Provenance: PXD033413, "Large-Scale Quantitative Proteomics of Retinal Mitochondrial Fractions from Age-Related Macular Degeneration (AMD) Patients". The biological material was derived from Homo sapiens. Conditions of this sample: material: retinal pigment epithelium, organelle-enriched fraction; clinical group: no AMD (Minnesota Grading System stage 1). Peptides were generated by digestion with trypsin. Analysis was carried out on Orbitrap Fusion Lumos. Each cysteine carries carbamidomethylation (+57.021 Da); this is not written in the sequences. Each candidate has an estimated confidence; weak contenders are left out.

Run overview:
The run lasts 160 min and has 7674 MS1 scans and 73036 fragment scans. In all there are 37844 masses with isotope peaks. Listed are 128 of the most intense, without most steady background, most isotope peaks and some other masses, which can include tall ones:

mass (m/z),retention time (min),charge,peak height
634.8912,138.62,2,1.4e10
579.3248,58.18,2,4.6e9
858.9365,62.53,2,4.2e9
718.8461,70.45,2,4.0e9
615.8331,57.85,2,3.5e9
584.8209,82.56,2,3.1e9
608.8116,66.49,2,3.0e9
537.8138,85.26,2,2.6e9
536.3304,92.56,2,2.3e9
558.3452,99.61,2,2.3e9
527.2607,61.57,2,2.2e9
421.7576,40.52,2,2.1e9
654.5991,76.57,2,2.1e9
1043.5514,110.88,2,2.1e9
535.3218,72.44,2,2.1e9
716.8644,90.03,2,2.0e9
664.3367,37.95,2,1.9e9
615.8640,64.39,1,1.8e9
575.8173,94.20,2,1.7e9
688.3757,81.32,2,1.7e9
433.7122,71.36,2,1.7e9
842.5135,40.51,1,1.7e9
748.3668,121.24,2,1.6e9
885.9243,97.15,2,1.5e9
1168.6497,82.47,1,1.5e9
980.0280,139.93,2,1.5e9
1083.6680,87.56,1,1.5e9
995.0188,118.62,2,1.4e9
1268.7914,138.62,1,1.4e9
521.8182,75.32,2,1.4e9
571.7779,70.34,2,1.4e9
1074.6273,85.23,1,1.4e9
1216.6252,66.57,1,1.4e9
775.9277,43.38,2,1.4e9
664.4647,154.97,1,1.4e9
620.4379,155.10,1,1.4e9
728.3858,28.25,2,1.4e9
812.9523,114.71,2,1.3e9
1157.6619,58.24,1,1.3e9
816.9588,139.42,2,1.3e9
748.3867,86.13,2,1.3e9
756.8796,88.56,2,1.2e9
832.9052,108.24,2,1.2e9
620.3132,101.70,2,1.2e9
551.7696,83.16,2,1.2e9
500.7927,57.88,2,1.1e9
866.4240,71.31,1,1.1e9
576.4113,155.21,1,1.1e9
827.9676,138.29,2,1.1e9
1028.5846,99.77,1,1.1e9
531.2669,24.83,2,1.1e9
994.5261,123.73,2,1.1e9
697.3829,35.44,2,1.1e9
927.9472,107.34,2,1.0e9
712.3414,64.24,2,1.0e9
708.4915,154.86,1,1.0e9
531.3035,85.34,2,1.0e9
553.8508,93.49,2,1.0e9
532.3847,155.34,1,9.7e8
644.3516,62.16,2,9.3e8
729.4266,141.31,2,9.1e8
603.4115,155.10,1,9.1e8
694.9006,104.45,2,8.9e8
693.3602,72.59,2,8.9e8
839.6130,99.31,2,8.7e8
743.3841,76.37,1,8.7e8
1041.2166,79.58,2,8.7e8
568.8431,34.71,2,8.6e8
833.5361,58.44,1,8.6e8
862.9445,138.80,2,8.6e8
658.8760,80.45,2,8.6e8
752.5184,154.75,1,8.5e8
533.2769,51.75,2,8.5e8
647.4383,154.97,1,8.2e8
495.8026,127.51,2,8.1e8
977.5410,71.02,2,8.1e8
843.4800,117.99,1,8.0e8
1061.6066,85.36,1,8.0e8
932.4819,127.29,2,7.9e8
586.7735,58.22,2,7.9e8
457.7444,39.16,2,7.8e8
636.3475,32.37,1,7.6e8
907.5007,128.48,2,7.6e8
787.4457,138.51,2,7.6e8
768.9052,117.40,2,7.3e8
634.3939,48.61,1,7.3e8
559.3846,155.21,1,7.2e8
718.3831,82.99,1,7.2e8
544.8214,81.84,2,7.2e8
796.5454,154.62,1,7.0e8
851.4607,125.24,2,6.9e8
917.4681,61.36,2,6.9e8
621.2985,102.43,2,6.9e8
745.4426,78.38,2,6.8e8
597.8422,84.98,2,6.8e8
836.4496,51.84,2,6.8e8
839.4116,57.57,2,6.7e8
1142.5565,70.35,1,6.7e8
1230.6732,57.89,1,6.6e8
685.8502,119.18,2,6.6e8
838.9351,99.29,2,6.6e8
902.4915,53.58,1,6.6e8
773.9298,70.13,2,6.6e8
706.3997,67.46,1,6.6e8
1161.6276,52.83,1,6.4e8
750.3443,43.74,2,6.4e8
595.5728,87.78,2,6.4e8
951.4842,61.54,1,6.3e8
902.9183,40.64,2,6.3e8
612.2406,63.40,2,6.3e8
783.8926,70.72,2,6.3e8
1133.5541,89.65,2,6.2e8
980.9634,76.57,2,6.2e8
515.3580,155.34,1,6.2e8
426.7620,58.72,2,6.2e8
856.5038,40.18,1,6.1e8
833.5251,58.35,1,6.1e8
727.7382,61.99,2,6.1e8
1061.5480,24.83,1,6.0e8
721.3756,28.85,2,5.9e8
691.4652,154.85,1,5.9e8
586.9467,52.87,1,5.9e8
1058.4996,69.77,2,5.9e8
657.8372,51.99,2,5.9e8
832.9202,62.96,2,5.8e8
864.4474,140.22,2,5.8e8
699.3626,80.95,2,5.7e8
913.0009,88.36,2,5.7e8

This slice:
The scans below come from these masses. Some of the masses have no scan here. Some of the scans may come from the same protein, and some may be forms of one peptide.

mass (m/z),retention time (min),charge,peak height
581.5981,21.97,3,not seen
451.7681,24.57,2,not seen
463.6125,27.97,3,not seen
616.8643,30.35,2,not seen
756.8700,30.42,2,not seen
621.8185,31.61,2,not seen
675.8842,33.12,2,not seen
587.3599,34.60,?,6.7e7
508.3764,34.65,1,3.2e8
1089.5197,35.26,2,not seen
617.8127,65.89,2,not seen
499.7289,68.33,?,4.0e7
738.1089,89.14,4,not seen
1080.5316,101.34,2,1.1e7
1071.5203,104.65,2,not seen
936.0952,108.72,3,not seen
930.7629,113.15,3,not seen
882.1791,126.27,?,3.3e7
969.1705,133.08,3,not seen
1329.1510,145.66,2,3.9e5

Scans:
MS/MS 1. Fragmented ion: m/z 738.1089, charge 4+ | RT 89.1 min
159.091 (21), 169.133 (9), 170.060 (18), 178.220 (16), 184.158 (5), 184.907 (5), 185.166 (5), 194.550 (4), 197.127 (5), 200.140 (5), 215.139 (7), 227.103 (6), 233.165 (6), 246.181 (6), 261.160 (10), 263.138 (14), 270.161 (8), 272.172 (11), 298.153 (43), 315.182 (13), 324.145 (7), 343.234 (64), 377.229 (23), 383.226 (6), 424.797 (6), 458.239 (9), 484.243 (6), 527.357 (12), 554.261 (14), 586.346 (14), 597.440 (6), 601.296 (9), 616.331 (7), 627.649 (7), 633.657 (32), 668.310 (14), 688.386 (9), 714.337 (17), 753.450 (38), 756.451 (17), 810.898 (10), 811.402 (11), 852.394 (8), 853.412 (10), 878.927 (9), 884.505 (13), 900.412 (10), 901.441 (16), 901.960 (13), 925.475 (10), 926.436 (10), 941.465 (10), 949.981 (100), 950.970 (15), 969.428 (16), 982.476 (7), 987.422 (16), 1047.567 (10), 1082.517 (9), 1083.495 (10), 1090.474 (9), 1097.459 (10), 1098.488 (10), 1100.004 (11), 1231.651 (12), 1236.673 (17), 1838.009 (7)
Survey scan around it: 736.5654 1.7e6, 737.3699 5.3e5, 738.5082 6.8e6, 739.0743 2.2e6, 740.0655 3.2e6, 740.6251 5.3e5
Best match: INWHYADSLTQCSHPSAIDPEAIPVK [90%]
Source protein: Polyamine-transporting ATPase 13A3 (ATP13A3, Q9H7F0)
Fragment annotation: 343.234 is y3 | 753.450 is y7 | 377.229 is y7 2+ | 159.091 is Imm-W | 1236.673 is y12 | 714.337 is b5 | 987.422 is b8 | 969.428 is b8-H2O | 527.357 is y5 | 811.402 is y15 2+ iso1 | 1083.495 is b9-NH3 | 810.898 is y15 2+ | 900.412 is b7 | 925.475 is y17 2+ | 1082.517 is b9-H2O | 1090.474 is b19-NH3 2+ | 601.296 is b10 2+ | 484.243 is PSAID internal | 246.181 is y2 | 200.140 is a2
Likely also present: WKPPMIDNPSYQGIWKPR [z=3] - 272.172 is y2 | 315.182 is b2 | 586.346 is y4 | 756.451 is y6 | 982.476 is b8 | 1231.651 is y10

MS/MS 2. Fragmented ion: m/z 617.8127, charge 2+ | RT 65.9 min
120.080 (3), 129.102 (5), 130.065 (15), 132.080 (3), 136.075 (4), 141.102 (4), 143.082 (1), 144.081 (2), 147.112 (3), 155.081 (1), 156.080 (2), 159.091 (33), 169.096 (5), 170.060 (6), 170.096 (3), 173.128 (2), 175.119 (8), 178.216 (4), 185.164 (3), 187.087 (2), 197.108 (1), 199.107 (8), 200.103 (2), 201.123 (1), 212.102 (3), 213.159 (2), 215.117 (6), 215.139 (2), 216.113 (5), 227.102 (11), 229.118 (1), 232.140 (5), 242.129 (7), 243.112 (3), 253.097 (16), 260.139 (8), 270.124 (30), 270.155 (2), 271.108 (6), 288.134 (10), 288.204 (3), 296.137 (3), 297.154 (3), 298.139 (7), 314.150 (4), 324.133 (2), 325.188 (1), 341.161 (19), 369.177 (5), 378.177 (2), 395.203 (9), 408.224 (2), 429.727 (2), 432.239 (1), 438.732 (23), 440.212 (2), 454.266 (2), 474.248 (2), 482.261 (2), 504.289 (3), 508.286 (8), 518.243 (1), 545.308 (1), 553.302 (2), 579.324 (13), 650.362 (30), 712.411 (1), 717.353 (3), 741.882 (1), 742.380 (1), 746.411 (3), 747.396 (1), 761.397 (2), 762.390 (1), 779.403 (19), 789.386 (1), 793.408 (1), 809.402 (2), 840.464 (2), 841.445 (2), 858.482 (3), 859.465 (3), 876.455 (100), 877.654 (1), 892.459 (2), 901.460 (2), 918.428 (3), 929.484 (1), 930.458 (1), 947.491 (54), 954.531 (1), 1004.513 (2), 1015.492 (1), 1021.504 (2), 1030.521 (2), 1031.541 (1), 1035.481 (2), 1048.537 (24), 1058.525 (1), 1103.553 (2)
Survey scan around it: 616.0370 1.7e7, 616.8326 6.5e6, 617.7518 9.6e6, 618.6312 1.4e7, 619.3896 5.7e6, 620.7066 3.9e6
Best match: WTAPEAALYGR [99%]
Source protein: Proto-oncogene tyrosine-protein kinase Src (SRC, P12931) (or a close relative)
Fragment annotation: 876.455 is y8 | 947.491 is y9 | 159.091 is Imm-W | 270.124 is b2-H2O | 650.362 is y6 | 1048.537 is y10 | 438.732 is y8 2+ | 779.403 is y7 | 341.161 is b3-H2O | 579.324 is y5 | 227.102 is PE internal | 288.134 is b2 | 395.203 is y3 | 175.119 is y1 | 260.139 is a2 | 508.286 is y4 | 199.107 is PE-CO internal | 298.139 is APE internal | 369.177 is APEA internal | 169.096 is AP internal | 232.140 is y2 | 136.075 is Imm-Y | 141.102 is AP-CO internal | 482.261 is PEAAL internal | 378.177 is y3-NH3 | 474.248 is y9 2+ | 761.397 is y7-H2O | 429.727 is y8-H2O 2+ | 1030.521 is y10-H2O | 929.484 is y9-H2O | 143.082 is AA internal | 930.458 is y9-NH3

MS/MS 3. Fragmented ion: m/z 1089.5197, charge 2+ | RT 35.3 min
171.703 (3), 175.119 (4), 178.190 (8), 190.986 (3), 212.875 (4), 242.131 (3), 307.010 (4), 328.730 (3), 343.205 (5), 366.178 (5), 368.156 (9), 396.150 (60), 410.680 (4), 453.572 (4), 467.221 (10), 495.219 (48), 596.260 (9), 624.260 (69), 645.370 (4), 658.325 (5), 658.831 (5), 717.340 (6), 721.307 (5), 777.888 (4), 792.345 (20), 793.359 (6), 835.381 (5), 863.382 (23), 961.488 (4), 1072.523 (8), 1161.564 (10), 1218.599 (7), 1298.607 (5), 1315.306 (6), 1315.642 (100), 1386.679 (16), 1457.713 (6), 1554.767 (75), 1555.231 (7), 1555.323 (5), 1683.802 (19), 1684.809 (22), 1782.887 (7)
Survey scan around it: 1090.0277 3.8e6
Best match: [Acetyl]-SEHVEPAAPGPGPNGGGGGPAPAR [90%]
Source protein: Membralin (TMEM259, Q4ZIN3)
Fragment annotation: 1315.642 is y16 | 1554.767 is y19 | 624.260 is b5 | 396.150 is b3 | 495.219 is b4 | 863.382 is b8 | 1684.809 is y20 iso1 | 792.345 is b7 | 1683.802 is y20 | 1386.679 is y17 | 467.221 is a4 | 1161.564 is y14 | 596.260 is a5 | 368.156 is a3 | 1782.887 is y21 | 1218.599 is y15 | 1457.713 is y18 | 1298.607 is y16-NH3 | 721.307 is b6 | 366.178 is EHV internal | 343.205 is y3 | 658.831 is y16 2+ iso1 | 658.325 is y16 2+ | 777.888 is y19 2+ | 175.119 is y1

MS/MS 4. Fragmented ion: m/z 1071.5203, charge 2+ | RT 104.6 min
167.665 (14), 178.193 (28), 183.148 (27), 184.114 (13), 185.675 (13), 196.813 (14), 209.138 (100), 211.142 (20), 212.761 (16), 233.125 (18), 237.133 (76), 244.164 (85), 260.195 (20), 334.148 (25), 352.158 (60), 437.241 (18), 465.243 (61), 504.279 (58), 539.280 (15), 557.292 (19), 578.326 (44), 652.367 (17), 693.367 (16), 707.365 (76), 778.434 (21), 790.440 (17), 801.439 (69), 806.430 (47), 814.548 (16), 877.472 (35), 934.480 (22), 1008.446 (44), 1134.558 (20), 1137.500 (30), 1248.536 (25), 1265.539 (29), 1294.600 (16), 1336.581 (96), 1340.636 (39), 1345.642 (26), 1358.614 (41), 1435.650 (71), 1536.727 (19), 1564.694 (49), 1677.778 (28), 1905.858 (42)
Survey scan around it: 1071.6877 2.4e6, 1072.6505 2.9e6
Best match: HVDLLEVAQETD[Dehydrated]GFSGSDLK [35%]; else HVDLLEVAQETDGFSGSD[Dehydrated]LK [20%]; else HVDLLEVAQET[Dehydrated]DGFSGSDLK [20%]; else HVDLLEVAQETDGFS[Dehydrated]GSDLK [5%]
Localization is not certain.
Source protein: Outer mitochondrial transmembrane helix translocase (ATAD1, Q8NBU5), if the peptide is right
Fragment annotation for the leading candidate: 209.138 is a2 | 1336.581 is y13 | 237.133 is b2 | 707.365 is b6 | 1435.650 is y14 | 465.243 is b4 | 352.158 is b3 | 1564.694 is y15 | 806.430 is b7 | 578.326 is b5 | 1008.446 is y10 | 1905.858 is y18 | 877.472 is b8 | 1137.500 is y11 | 1265.539 is y12 | 1677.778 is y16 | 1248.536 is y12-NH3 | 334.148 is b3-H2O | 778.434 is a7 | 260.195 is y2 | 1134.558 is b10 | 1536.727 is b14

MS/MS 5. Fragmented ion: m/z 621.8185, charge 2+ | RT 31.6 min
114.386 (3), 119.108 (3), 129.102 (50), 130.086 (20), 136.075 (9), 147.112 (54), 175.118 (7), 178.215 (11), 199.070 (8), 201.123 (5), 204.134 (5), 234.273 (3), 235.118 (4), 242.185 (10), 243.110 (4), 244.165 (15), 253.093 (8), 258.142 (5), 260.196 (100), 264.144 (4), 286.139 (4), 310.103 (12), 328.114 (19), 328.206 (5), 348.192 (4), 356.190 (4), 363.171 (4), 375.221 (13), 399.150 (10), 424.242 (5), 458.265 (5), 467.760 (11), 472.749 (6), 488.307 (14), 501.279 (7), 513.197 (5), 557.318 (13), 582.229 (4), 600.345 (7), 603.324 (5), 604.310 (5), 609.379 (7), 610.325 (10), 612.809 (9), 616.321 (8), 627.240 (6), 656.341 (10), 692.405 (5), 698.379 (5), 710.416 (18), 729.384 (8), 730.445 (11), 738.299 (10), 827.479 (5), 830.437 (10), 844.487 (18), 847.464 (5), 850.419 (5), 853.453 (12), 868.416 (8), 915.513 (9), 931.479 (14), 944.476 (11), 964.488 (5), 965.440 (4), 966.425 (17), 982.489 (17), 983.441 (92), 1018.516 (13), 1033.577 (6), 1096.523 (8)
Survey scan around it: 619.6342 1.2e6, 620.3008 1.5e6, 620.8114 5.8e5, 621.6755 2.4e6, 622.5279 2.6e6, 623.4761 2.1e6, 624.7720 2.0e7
Best match: [Gln->pyro-Glu]-QSEANNKLDIK [99%]
Source protein: Nucleotide sugar transporter SLC35D1 (SLC35D1, Q9NTN3)
Fragment annotation: 260.196 is y2 | 983.441 is b9 | 147.112 is y1 | 129.102 is y1-H2O | 130.086 is y1-NH3 | 328.114 is b3 | 844.487 is y7 | 488.307 is y4 | 375.221 is y3 | 310.103 is b3-H2O | 730.445 is y6 | 242.185 is y2-H2O | 738.299 is b7-NH3 | 399.150 is b4 | 612.809 is p-H2O 2+ | 1096.523 is b10 | 868.416 is b8 | 199.070 is b2 | 627.240 is b6 | 513.197 is b5 | 458.265 is y8 2+ | 965.440 is b9-H2O

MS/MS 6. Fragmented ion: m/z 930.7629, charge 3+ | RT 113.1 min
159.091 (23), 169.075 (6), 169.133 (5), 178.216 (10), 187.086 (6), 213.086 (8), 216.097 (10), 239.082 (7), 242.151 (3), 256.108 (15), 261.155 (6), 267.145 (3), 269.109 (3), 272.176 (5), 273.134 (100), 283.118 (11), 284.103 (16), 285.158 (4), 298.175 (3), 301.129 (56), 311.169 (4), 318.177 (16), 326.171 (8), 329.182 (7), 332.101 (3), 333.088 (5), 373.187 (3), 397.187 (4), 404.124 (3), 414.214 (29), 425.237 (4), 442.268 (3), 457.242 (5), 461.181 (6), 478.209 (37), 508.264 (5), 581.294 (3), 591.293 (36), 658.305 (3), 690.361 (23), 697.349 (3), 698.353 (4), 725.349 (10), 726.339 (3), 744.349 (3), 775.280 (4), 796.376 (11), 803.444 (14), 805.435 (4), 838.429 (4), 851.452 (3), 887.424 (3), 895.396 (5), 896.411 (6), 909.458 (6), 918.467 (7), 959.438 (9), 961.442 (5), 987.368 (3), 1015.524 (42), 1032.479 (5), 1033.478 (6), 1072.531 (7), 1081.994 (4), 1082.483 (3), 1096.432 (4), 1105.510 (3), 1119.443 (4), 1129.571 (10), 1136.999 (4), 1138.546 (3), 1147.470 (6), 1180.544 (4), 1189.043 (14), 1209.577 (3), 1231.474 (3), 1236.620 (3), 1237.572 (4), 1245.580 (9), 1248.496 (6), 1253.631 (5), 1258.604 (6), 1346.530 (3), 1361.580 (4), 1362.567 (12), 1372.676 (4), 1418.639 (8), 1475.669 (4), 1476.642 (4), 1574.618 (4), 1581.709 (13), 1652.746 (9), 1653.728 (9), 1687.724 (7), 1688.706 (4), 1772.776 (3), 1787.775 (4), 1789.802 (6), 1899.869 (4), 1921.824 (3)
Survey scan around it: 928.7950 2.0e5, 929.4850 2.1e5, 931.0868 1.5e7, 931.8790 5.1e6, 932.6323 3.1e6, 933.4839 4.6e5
Best match: NWISQLQMHAYCENPDIVLCGNK [99%]
Source protein: Ras-related protein Rab-27A (RAB27A, P51159)
Fragment annotation: 273.134 is a2 | 301.129 is b2 | 1015.524 is y9 | 478.209 is y4 | 591.293 is y5 | 414.214 is b3 | 690.361 is y6 | 159.091 is Imm-W | 318.177 is y3 | 284.103 is b2-NH3 | 803.444 is y7 | 1189.043 is y20 2+ | 1581.709 is y13 | 283.118 is b2-H2O | 1129.571 is y10 | 216.097 is SQ internal | 1245.580 is y21 2+ | 1652.746 is y14 | 326.171 is PDI internal | 1418.639 is y12 | 213.086 is PD internal | 329.182 is ISQ internal | 918.467 is y8 | 1789.802 is y15 | 461.181 is y4-NH3 | 1258.604 is y11 | 261.155 is y2 | 508.264 is y9 2+ | 457.242 is SQLQ internal | 895.396 is y15 2+ | 425.237 is PDIV internal | 397.187 is b3-NH3 | 1136.999 is y19-NH3 2+ | 311.169 is ISQ-H2O internal | 698.353 is PDIVLC internal | 332.101 is CGN internal | 269.109 is MH internal | 1138.546 is b9 | 404.124 is CEN internal | 1772.776 is y15-NH3 | 373.187 is LQM internal | 1209.577 is b10 | 242.151 is QL internal | 442.268 is ISQL internal

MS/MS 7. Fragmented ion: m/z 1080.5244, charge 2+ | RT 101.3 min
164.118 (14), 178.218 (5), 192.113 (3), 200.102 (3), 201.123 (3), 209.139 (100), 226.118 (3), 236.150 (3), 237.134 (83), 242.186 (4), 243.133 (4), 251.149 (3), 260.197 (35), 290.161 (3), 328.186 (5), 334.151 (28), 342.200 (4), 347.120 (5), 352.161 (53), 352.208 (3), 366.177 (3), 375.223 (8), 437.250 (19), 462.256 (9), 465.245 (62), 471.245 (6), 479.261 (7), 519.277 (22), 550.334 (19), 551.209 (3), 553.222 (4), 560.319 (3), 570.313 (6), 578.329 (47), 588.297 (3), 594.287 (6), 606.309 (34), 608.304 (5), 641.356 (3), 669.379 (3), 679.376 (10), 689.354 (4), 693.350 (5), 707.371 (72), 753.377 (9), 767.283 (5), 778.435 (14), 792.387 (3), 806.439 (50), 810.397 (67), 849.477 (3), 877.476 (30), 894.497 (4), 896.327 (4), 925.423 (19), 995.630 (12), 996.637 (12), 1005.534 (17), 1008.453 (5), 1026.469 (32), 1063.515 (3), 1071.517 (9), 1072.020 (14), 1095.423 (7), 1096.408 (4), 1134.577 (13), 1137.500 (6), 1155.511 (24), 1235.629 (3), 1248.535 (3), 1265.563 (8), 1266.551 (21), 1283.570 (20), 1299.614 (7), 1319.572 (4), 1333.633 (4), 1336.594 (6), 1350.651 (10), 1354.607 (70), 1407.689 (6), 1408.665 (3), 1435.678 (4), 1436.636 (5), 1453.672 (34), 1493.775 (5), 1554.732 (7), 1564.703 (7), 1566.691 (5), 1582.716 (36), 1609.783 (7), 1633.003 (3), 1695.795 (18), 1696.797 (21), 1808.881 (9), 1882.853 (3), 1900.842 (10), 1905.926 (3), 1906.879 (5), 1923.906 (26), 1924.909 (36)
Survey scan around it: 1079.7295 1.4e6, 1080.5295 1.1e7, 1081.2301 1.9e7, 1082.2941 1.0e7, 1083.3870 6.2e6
Best match: HVDLLEVAQETDGFSGSDLK [99%]
Source protein: Outer mitochondrial transmembrane helix translocase (ATAD1, Q8NBU5)
Fragment annotation: 209.139 is a2 | 237.134 is b2 | 707.371 is b6 | 1354.607 is y13 | 810.397 is y8 | 465.245 is b4 | 352.161 is b3 | 806.439 is b7 | 578.329 is b5 | 1582.716 is y15 | 1924.909 is y18 iso1 | 260.197 is y2 | 1453.672 is y14 | 606.309 is y6 | 1026.469 is y10 | 877.476 is b8 | 334.151 is b3-H2O | 1923.906 is y18 | 1155.511 is y11 | 519.277 is y5 | 1696.797 is y16 iso1 | 1266.551 is y12-NH3 | 1283.570 is y12 | 550.334 is a5 | 925.423 is y9 | 437.250 is a4 | 1695.795 is y16 | 1005.534 is b9 | 1072.020 is p-NH3 2+ | 1134.577 is b10 | 679.376 is a6 | 1350.651 is b12 | 1900.842 is b18 | 1071.517 is p-H2O 2+ | 1808.881 is y17 | 462.256 is y4 | 753.377 is y7 | 375.223 is y3 | 1265.563 is y12-H2O | 1564.703 is y15-H2O | 1554.732 is b14 | 471.245 is DLLE internal | 1137.500 is y11-H2O | 1336.594 is y13-H2O | 328.186 is VDL internal | 1436.636 is y14-NH3 | 347.120 is SGSD internal | 1008.453 is y10-H2O | 1906.879 is y18-NH3 | 1333.633 is b12-NH3 | 1435.678 is y14-H2O | 689.354 is b6-H2O | 242.186 is y2-H2O | 243.133 is LE internal | 342.200 is DLL internal | 792.387 is y8-H2O | 560.319 is b5-H2O | 200.102 is AQ internal | 1235.629 is b11 | 1882.853 is b18-H2O | 849.477 is a8 | 588.297 is y6-H2O

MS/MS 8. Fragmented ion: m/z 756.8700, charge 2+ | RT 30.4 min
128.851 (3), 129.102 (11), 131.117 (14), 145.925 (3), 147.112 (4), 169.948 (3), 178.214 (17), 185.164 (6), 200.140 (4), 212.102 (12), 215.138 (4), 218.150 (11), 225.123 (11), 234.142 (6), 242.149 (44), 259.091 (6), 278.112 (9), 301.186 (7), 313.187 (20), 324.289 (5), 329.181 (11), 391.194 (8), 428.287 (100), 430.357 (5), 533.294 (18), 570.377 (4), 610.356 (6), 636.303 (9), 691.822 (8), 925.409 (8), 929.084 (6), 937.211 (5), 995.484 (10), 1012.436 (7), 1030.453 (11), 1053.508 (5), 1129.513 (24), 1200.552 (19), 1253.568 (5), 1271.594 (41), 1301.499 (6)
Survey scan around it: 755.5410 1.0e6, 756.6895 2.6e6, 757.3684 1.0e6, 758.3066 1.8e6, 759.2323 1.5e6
Best match: LQAAVD[Dehydrated]GPMDKKEE [20%]; else LQAAVDGPMD[Dehydrated]KKEE [20%]
Localization is not certain.
Source protein: B-cell receptor-associated protein 31 (BCAP31, P51572), if the peptide is right
Fragment annotation for the leading candidate: 242.149 is b2 | 1271.594 is y12 | 1129.513 is y10 | 313.187 is b3 | 1200.552 is y11 | 533.294 is y4 | 225.123 is b2-NH3 | 1030.453 is y9 | 636.303 is y12 2+ | 691.822 is y13-NH3 2+ | 1012.436 is y9-H2O | 259.091 is y2-H2O | 1253.568 is y12-H2O

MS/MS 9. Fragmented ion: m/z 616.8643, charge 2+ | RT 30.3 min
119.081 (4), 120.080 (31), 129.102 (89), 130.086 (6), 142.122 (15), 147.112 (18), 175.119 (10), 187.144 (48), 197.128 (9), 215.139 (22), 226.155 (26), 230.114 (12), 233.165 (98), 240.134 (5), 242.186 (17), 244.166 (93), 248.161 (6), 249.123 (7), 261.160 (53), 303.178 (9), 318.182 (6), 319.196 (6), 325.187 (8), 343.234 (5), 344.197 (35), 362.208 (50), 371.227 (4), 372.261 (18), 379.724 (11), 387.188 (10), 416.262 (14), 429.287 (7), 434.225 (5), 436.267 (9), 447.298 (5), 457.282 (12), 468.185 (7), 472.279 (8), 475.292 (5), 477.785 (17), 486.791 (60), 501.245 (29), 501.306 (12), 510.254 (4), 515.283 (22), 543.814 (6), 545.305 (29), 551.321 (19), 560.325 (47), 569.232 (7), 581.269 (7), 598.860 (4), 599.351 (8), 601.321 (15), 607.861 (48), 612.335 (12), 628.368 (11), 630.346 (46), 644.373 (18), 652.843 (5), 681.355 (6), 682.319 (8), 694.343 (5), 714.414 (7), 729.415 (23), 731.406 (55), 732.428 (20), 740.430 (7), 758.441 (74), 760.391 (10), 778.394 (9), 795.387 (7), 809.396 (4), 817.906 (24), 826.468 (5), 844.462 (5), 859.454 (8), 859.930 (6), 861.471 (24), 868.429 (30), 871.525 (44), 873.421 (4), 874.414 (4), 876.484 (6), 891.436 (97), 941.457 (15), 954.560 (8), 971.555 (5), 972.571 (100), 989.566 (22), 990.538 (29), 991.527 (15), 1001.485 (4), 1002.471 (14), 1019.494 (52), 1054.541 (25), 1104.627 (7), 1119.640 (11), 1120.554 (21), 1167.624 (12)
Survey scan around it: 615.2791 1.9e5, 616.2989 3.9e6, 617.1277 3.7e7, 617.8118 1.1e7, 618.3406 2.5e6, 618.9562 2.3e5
Best match: LFTLKEEKPK [99%]
Source protein: ADP-ribosylation factor-like protein 6-interacting protein 1 (ARL6IP1, Q15041)
Fragment annotation: 972.571 is y8 | 233.165 is a2 | 244.166 is y2 | 129.102 is y1-H2O | 758.441 is y6 | 486.791 is y8 2+ | 261.160 is b2 | 362.208 is b3 | 187.144 is TL-CO internal | 607.861 is p-H2O 2+ | 560.325 is y9 2+ | 630.346 is y5 | 871.525 is y7 | 344.197 is b3-H2O | 120.080 is Imm-F | 226.155 is y2-H2O | 861.471 is b7 | 215.139 is TL internal | 515.283 is KEEK internal | 989.566 is b8 | 732.428 is b6 | 551.321 is y9-H2O 2+ | 147.112 is y1 | 372.261 is y3 | 477.785 is y8-H2O 2+ | 242.186 is LK internal | 501.306 is y4 | 457.282 is b4-H2O | 612.335 is y5-H2O | 379.724 is y6 2+ | 1119.640 is y9 | 387.188 is KEE internal | 197.128 is TL-H2O internal | 436.267 is y7 2+ | 954.560 is y8-H2O | 472.279 is TLKE internal | 714.414 is b6-H2O | 249.123 is FT internal | 740.430 is y6-H2O | 130.086 is y1-NH3 | 543.814 is b9 2+ | 475.292 is b4 | 343.234 is TLK internal | 971.555 is b8-H2O | 447.298 is a4 | 371.227 is LKE internal

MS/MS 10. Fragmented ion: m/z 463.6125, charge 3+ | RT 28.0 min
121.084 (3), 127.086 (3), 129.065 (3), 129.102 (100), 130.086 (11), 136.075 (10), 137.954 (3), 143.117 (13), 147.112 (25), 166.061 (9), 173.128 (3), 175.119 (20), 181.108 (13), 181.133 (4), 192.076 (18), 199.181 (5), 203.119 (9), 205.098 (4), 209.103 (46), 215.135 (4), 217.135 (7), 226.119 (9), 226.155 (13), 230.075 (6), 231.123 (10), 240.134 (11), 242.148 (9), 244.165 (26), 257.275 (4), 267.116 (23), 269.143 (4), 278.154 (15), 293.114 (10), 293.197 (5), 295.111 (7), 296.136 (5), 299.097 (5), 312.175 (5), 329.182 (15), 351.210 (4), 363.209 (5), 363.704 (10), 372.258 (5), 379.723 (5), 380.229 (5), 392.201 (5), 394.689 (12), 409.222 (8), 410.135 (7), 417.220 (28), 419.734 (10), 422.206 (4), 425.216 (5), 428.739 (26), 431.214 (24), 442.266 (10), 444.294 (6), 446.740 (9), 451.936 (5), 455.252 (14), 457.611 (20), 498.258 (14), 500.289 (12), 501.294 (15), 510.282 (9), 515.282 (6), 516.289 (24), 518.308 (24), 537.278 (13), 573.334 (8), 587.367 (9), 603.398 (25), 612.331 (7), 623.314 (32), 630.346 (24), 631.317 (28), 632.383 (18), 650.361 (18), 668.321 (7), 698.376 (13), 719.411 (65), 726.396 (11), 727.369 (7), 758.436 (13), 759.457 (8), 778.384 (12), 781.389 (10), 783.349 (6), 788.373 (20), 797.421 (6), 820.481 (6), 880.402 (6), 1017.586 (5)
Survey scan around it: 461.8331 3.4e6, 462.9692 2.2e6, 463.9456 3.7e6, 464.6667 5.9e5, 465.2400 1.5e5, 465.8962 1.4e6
Compared with scan 9, the neutral mass is about 156.10 Da heavier. Recurring here: scan 9's y1, y2, y3, y4, y5, y6 and y6 2+. Moved by the same mass: scan 9's b3 to 518.308 (b4 here), b7 to 1017.586 (b8 here).
Best match: RLFTLKEEKPK [99%]
Source protein: ADP-ribosylation factor-like protein 6-interacting protein 1 (ARL6IP1, Q15041)
Fragment annotation: 129.102 is y1-H2O | 244.165 is y2 | 147.112 is y1 | 630.346 is y5 | 518.308 is b4 | 457.611 is p-H2O 3+ | 501.294 is y4 | 758.436 is y6 | 226.155 is y2-H2O | 500.289 is b4-H2O | 130.086 is y1-NH3 | 242.148 is y4-H2O 2+ | 573.334 is b9 2+ | 612.331 is y5-H2O | 379.723 is y6 2+ | 372.258 is y3 | 1017.586 is b8 | 127.086 is b2-NH3 2+
Likely also present: AHSIQIMK [z=2] - 209.103 is b2 | 278.154 is y2 | 296.136 is b3 | 537.278 is b5 | 632.383 is y5 | 650.361 is b6 | 719.411 is y6

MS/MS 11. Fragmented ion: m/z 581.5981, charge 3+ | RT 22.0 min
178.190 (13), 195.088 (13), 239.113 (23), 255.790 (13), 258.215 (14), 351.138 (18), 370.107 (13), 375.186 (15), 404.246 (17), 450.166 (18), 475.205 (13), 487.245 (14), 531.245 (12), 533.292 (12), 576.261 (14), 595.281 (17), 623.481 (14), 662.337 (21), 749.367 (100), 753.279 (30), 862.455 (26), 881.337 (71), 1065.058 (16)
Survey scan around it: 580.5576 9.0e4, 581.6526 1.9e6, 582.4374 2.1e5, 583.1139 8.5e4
Best match: SN[Ammonia-loss]GHASTDQLSEEKEK [20%]; else SNGHASTDQ[Ammonia-loss]LSEEKEK [15%]
Localization is not certain.
Source protein: Ras-related protein Rab-27A (RAB27A, P51159), if the peptide is right
Fragment annotation for the leading candidate: 749.367 is y6 | 881.337 is b9 | 753.279 is b8 | 862.455 is y7 | 662.337 is y5 | 404.246 is y3 | 595.281 is y10-NH3 2+ | 375.186 is y6 2+ | 487.245 is y8-NH3 2+ | 195.088 is GH internal | 533.292 is y4

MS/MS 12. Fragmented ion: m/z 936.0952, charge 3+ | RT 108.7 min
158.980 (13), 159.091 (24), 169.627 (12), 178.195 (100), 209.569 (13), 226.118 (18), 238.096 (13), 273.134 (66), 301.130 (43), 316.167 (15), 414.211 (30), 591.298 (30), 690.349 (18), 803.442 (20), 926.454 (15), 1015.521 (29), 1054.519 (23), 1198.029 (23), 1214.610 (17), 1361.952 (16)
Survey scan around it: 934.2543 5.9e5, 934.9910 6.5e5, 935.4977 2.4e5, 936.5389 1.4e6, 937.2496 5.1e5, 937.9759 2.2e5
Against scan 6, this peptide measures about 16.00 Da heavier. Shared peaks include scan 6's b2, b3, y5, y6, y7 and y9.
Best match: NWISQLQM[Oxidation]HAYCENPDIVLCGNK [90%]
Source protein: Ras-related protein Rab-27A (RAB27A, P51159)
Fragment annotation: 273.134 is a2 | 301.130 is b2 | 591.298 is y5 | 414.211 is b3 | 1015.521 is y9 | 159.091 is Imm-W | 803.442 is y7 | 690.349 is y6

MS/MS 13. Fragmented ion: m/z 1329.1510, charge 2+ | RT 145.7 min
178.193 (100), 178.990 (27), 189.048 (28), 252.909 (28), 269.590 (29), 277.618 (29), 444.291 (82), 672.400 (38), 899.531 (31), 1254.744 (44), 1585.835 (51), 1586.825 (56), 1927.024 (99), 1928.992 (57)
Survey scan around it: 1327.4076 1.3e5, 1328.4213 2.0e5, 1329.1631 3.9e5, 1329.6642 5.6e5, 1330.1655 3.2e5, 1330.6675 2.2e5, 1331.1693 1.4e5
Best match: EEGSEQAPLMSEDELINIIDGVLR [90%]
Source protein: Multiple coagulation factor deficiency protein 2 (MCFD2, Q8NI22)
Fragment annotation: 1927.024 is y17 | 444.291 is y4 | 1585.835 is y14 | 1254.744 is y11 | 672.400 is y6 | 899.531 is y8

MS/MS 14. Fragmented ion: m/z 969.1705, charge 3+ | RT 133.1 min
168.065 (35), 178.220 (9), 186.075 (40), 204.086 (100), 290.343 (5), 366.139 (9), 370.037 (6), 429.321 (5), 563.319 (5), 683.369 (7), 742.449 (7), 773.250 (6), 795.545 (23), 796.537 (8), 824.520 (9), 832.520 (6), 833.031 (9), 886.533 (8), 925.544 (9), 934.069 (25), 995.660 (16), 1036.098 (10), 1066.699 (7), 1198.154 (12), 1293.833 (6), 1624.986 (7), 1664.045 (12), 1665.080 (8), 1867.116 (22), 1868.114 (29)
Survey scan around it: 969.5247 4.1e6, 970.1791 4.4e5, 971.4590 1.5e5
Best match: ELKLNASLPALLLIR plus an N-glycan near 1241 Da; its composition is open [90%]
Source protein: V-type proton ATPase subunit S1 (ATP6AP1, Q15904)
Fragment annotation: 204.086 is HexNAc | 186.075 is HexNAc-H2O | 168.065 is HexNAc-2H2O | 1868.114 is Y1 iso1 | 934.069 is Y1 2+ | 795.545 is y7 | 1867.116 is Y1 | 995.660 is y9 | 1664.045 is Y0 | 366.139 is HexHexNAc | 1066.699 is y10 | 1293.833 is y12 | 832.520 is Y0 2+

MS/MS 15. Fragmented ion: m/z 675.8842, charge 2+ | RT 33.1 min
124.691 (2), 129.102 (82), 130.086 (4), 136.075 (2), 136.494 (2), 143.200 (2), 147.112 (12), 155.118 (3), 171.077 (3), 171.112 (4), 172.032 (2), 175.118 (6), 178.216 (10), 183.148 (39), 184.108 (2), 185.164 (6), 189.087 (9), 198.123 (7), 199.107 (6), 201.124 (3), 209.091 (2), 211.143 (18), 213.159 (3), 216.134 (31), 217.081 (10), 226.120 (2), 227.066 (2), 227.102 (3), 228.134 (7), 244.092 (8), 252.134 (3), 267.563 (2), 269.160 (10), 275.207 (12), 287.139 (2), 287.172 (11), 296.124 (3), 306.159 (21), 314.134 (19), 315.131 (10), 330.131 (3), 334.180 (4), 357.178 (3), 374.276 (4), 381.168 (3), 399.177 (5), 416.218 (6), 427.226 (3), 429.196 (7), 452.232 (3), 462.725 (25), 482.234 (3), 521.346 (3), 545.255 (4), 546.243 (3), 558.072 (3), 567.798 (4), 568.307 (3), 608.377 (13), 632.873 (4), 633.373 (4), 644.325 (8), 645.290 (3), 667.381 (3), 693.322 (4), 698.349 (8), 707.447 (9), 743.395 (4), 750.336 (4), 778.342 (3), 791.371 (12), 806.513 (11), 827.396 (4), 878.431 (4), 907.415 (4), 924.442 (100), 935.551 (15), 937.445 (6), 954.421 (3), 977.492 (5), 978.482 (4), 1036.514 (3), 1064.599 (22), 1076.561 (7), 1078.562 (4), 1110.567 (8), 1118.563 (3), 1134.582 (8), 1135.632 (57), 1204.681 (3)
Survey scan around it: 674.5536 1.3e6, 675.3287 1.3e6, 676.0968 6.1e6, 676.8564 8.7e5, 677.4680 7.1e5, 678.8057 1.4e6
Best match: SKAEEVVSFVKK [99%]
Source protein: FUN14 domain-containing protein 2 (FUNDC2, Q9BWH2)
Fragment annotation: 129.102 is y1-H2O | 1135.632 is y10 | 216.134 is b2 | 1064.599 is y9 | 935.551 is y8 | 608.377 is y5 | 275.207 is y2 | 147.112 is y1 | 806.513 is y7 | 287.172 is b3 | 269.160 is b3-H2O | 707.447 is y6 | 644.325 is b6 | 1076.561 is b10 | 198.123 is b2-H2O | 429.196 is AEEV internal | 199.107 is b2-NH3 | 416.218 is b4 | 977.492 is b9 | 545.255 is b5 | 743.395 is b7 | 374.276 is y3 | 130.086 is y1-NH3 | 330.131 is AEE internal | 521.346 is y4 | 667.381 is p-NH3 2+

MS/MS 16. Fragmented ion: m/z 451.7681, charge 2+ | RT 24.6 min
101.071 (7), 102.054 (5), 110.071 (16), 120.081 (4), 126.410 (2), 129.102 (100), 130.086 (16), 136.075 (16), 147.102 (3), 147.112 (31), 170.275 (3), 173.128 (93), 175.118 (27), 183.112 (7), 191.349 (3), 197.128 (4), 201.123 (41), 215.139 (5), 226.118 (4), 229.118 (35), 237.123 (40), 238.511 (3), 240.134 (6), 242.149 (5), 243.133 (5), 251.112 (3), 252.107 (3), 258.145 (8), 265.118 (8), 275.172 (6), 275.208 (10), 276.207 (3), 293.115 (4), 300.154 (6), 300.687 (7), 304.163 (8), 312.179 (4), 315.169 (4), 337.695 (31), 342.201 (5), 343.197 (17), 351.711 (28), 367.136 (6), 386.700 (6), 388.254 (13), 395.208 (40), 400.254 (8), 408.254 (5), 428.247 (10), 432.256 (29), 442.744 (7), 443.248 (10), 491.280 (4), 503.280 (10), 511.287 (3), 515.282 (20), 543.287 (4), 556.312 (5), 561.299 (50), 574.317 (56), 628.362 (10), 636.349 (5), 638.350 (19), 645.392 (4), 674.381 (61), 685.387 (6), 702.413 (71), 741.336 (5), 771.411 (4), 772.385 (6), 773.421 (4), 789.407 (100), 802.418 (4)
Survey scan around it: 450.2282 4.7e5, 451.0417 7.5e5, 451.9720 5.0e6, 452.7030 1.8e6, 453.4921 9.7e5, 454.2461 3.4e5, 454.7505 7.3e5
Best match: SLKADLQK [99%]
Source protein: B-cell receptor-associated protein 31 (BCAP31, P51572)
Fragment annotation: 129.102 is y1-H2O | 173.128 is a2 | 702.413 is y6 | 574.317 is y5 | 201.123 is b2 | 147.112 is y1 | 351.711 is y6 2+ | 515.282 is b5 | 343.197 is y6-NH3 2+ | 130.086 is y1-NH3 | 388.254 is y3 | 428.247 is LKAD internal | 628.362 is b6 | 503.280 is y4 | 400.254 is b4 | 258.145 is b5 2+ | 101.071 is Imm-Q | 183.112 is b2-H2O | 275.172 is y2 | 685.387 is y6-NH3 | 300.154 is ADL internal | 556.312 is y5-H2O | 408.254 is y7 2+
Likely also present: IDLEKER [z=2] - 175.118 is y1 | 229.118 is b2 | 304.163 is y2 | 342.201 is b3 | 432.256 is y3 | 561.299 is y4 | 674.381 is y5 | 789.407 is y6

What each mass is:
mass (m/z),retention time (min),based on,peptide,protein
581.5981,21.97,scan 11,SN[Ammonia-loss]GHASTDQLSEEKEK (only a guess),"RAB27A, if the peptide is right"
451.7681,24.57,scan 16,SLKADLQK,BCAP31
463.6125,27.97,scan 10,RLFTLKEEKPK,ARL6IP1
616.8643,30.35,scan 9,LFTLKEEKPK,ARL6IP1
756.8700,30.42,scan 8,LQAAVD[Dehydrated]GPMDKKEE (only a guess),"BCAP31, if the peptide is right"
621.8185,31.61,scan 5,[Gln->pyro-Glu]-QSEANNKLDIK,SLC35D1
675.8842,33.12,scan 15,SKAEEVVSFVKK,FUNDC2
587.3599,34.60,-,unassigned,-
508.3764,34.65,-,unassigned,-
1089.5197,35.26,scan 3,[Acetyl]-SEHVEPAAPGPGPNGGGGGPAPAR,TMEM259
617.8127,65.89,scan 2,WTAPEAALYGR,SRC (or a close relative)
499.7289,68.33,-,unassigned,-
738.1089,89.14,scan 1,INWHYADSLTQCSHPSAIDPEAIPVK,ATP13A3
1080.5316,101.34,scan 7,HVDLLEVAQETDGFSGSDLK,ATAD1
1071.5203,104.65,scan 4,HVDLLEVAQETD[Dehydrated]GFSGSDLK (only a guess),"ATAD1, if the peptide is right"
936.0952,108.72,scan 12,NWISQLQM[Oxidation]HAYCENPDIVLCGNK,RAB27A
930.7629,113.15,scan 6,NWISQLQMHAYCENPDIVLCGNK,RAB27A
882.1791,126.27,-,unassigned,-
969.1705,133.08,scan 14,ELKLNASLPALLLIR plus an N-glycan near 1241 Da; its composition is open,ATP6AP1
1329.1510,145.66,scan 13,EEGSEQAPLMSEDELINIIDGVLR,MCFD2

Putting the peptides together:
- Scans 9 and 10: 2 peptides of ADP-ribosylation factor-like protein 6-interacting protein 1 (ARL6IP1, Q15041). These scans cover residues 125-135 of its 203 residues.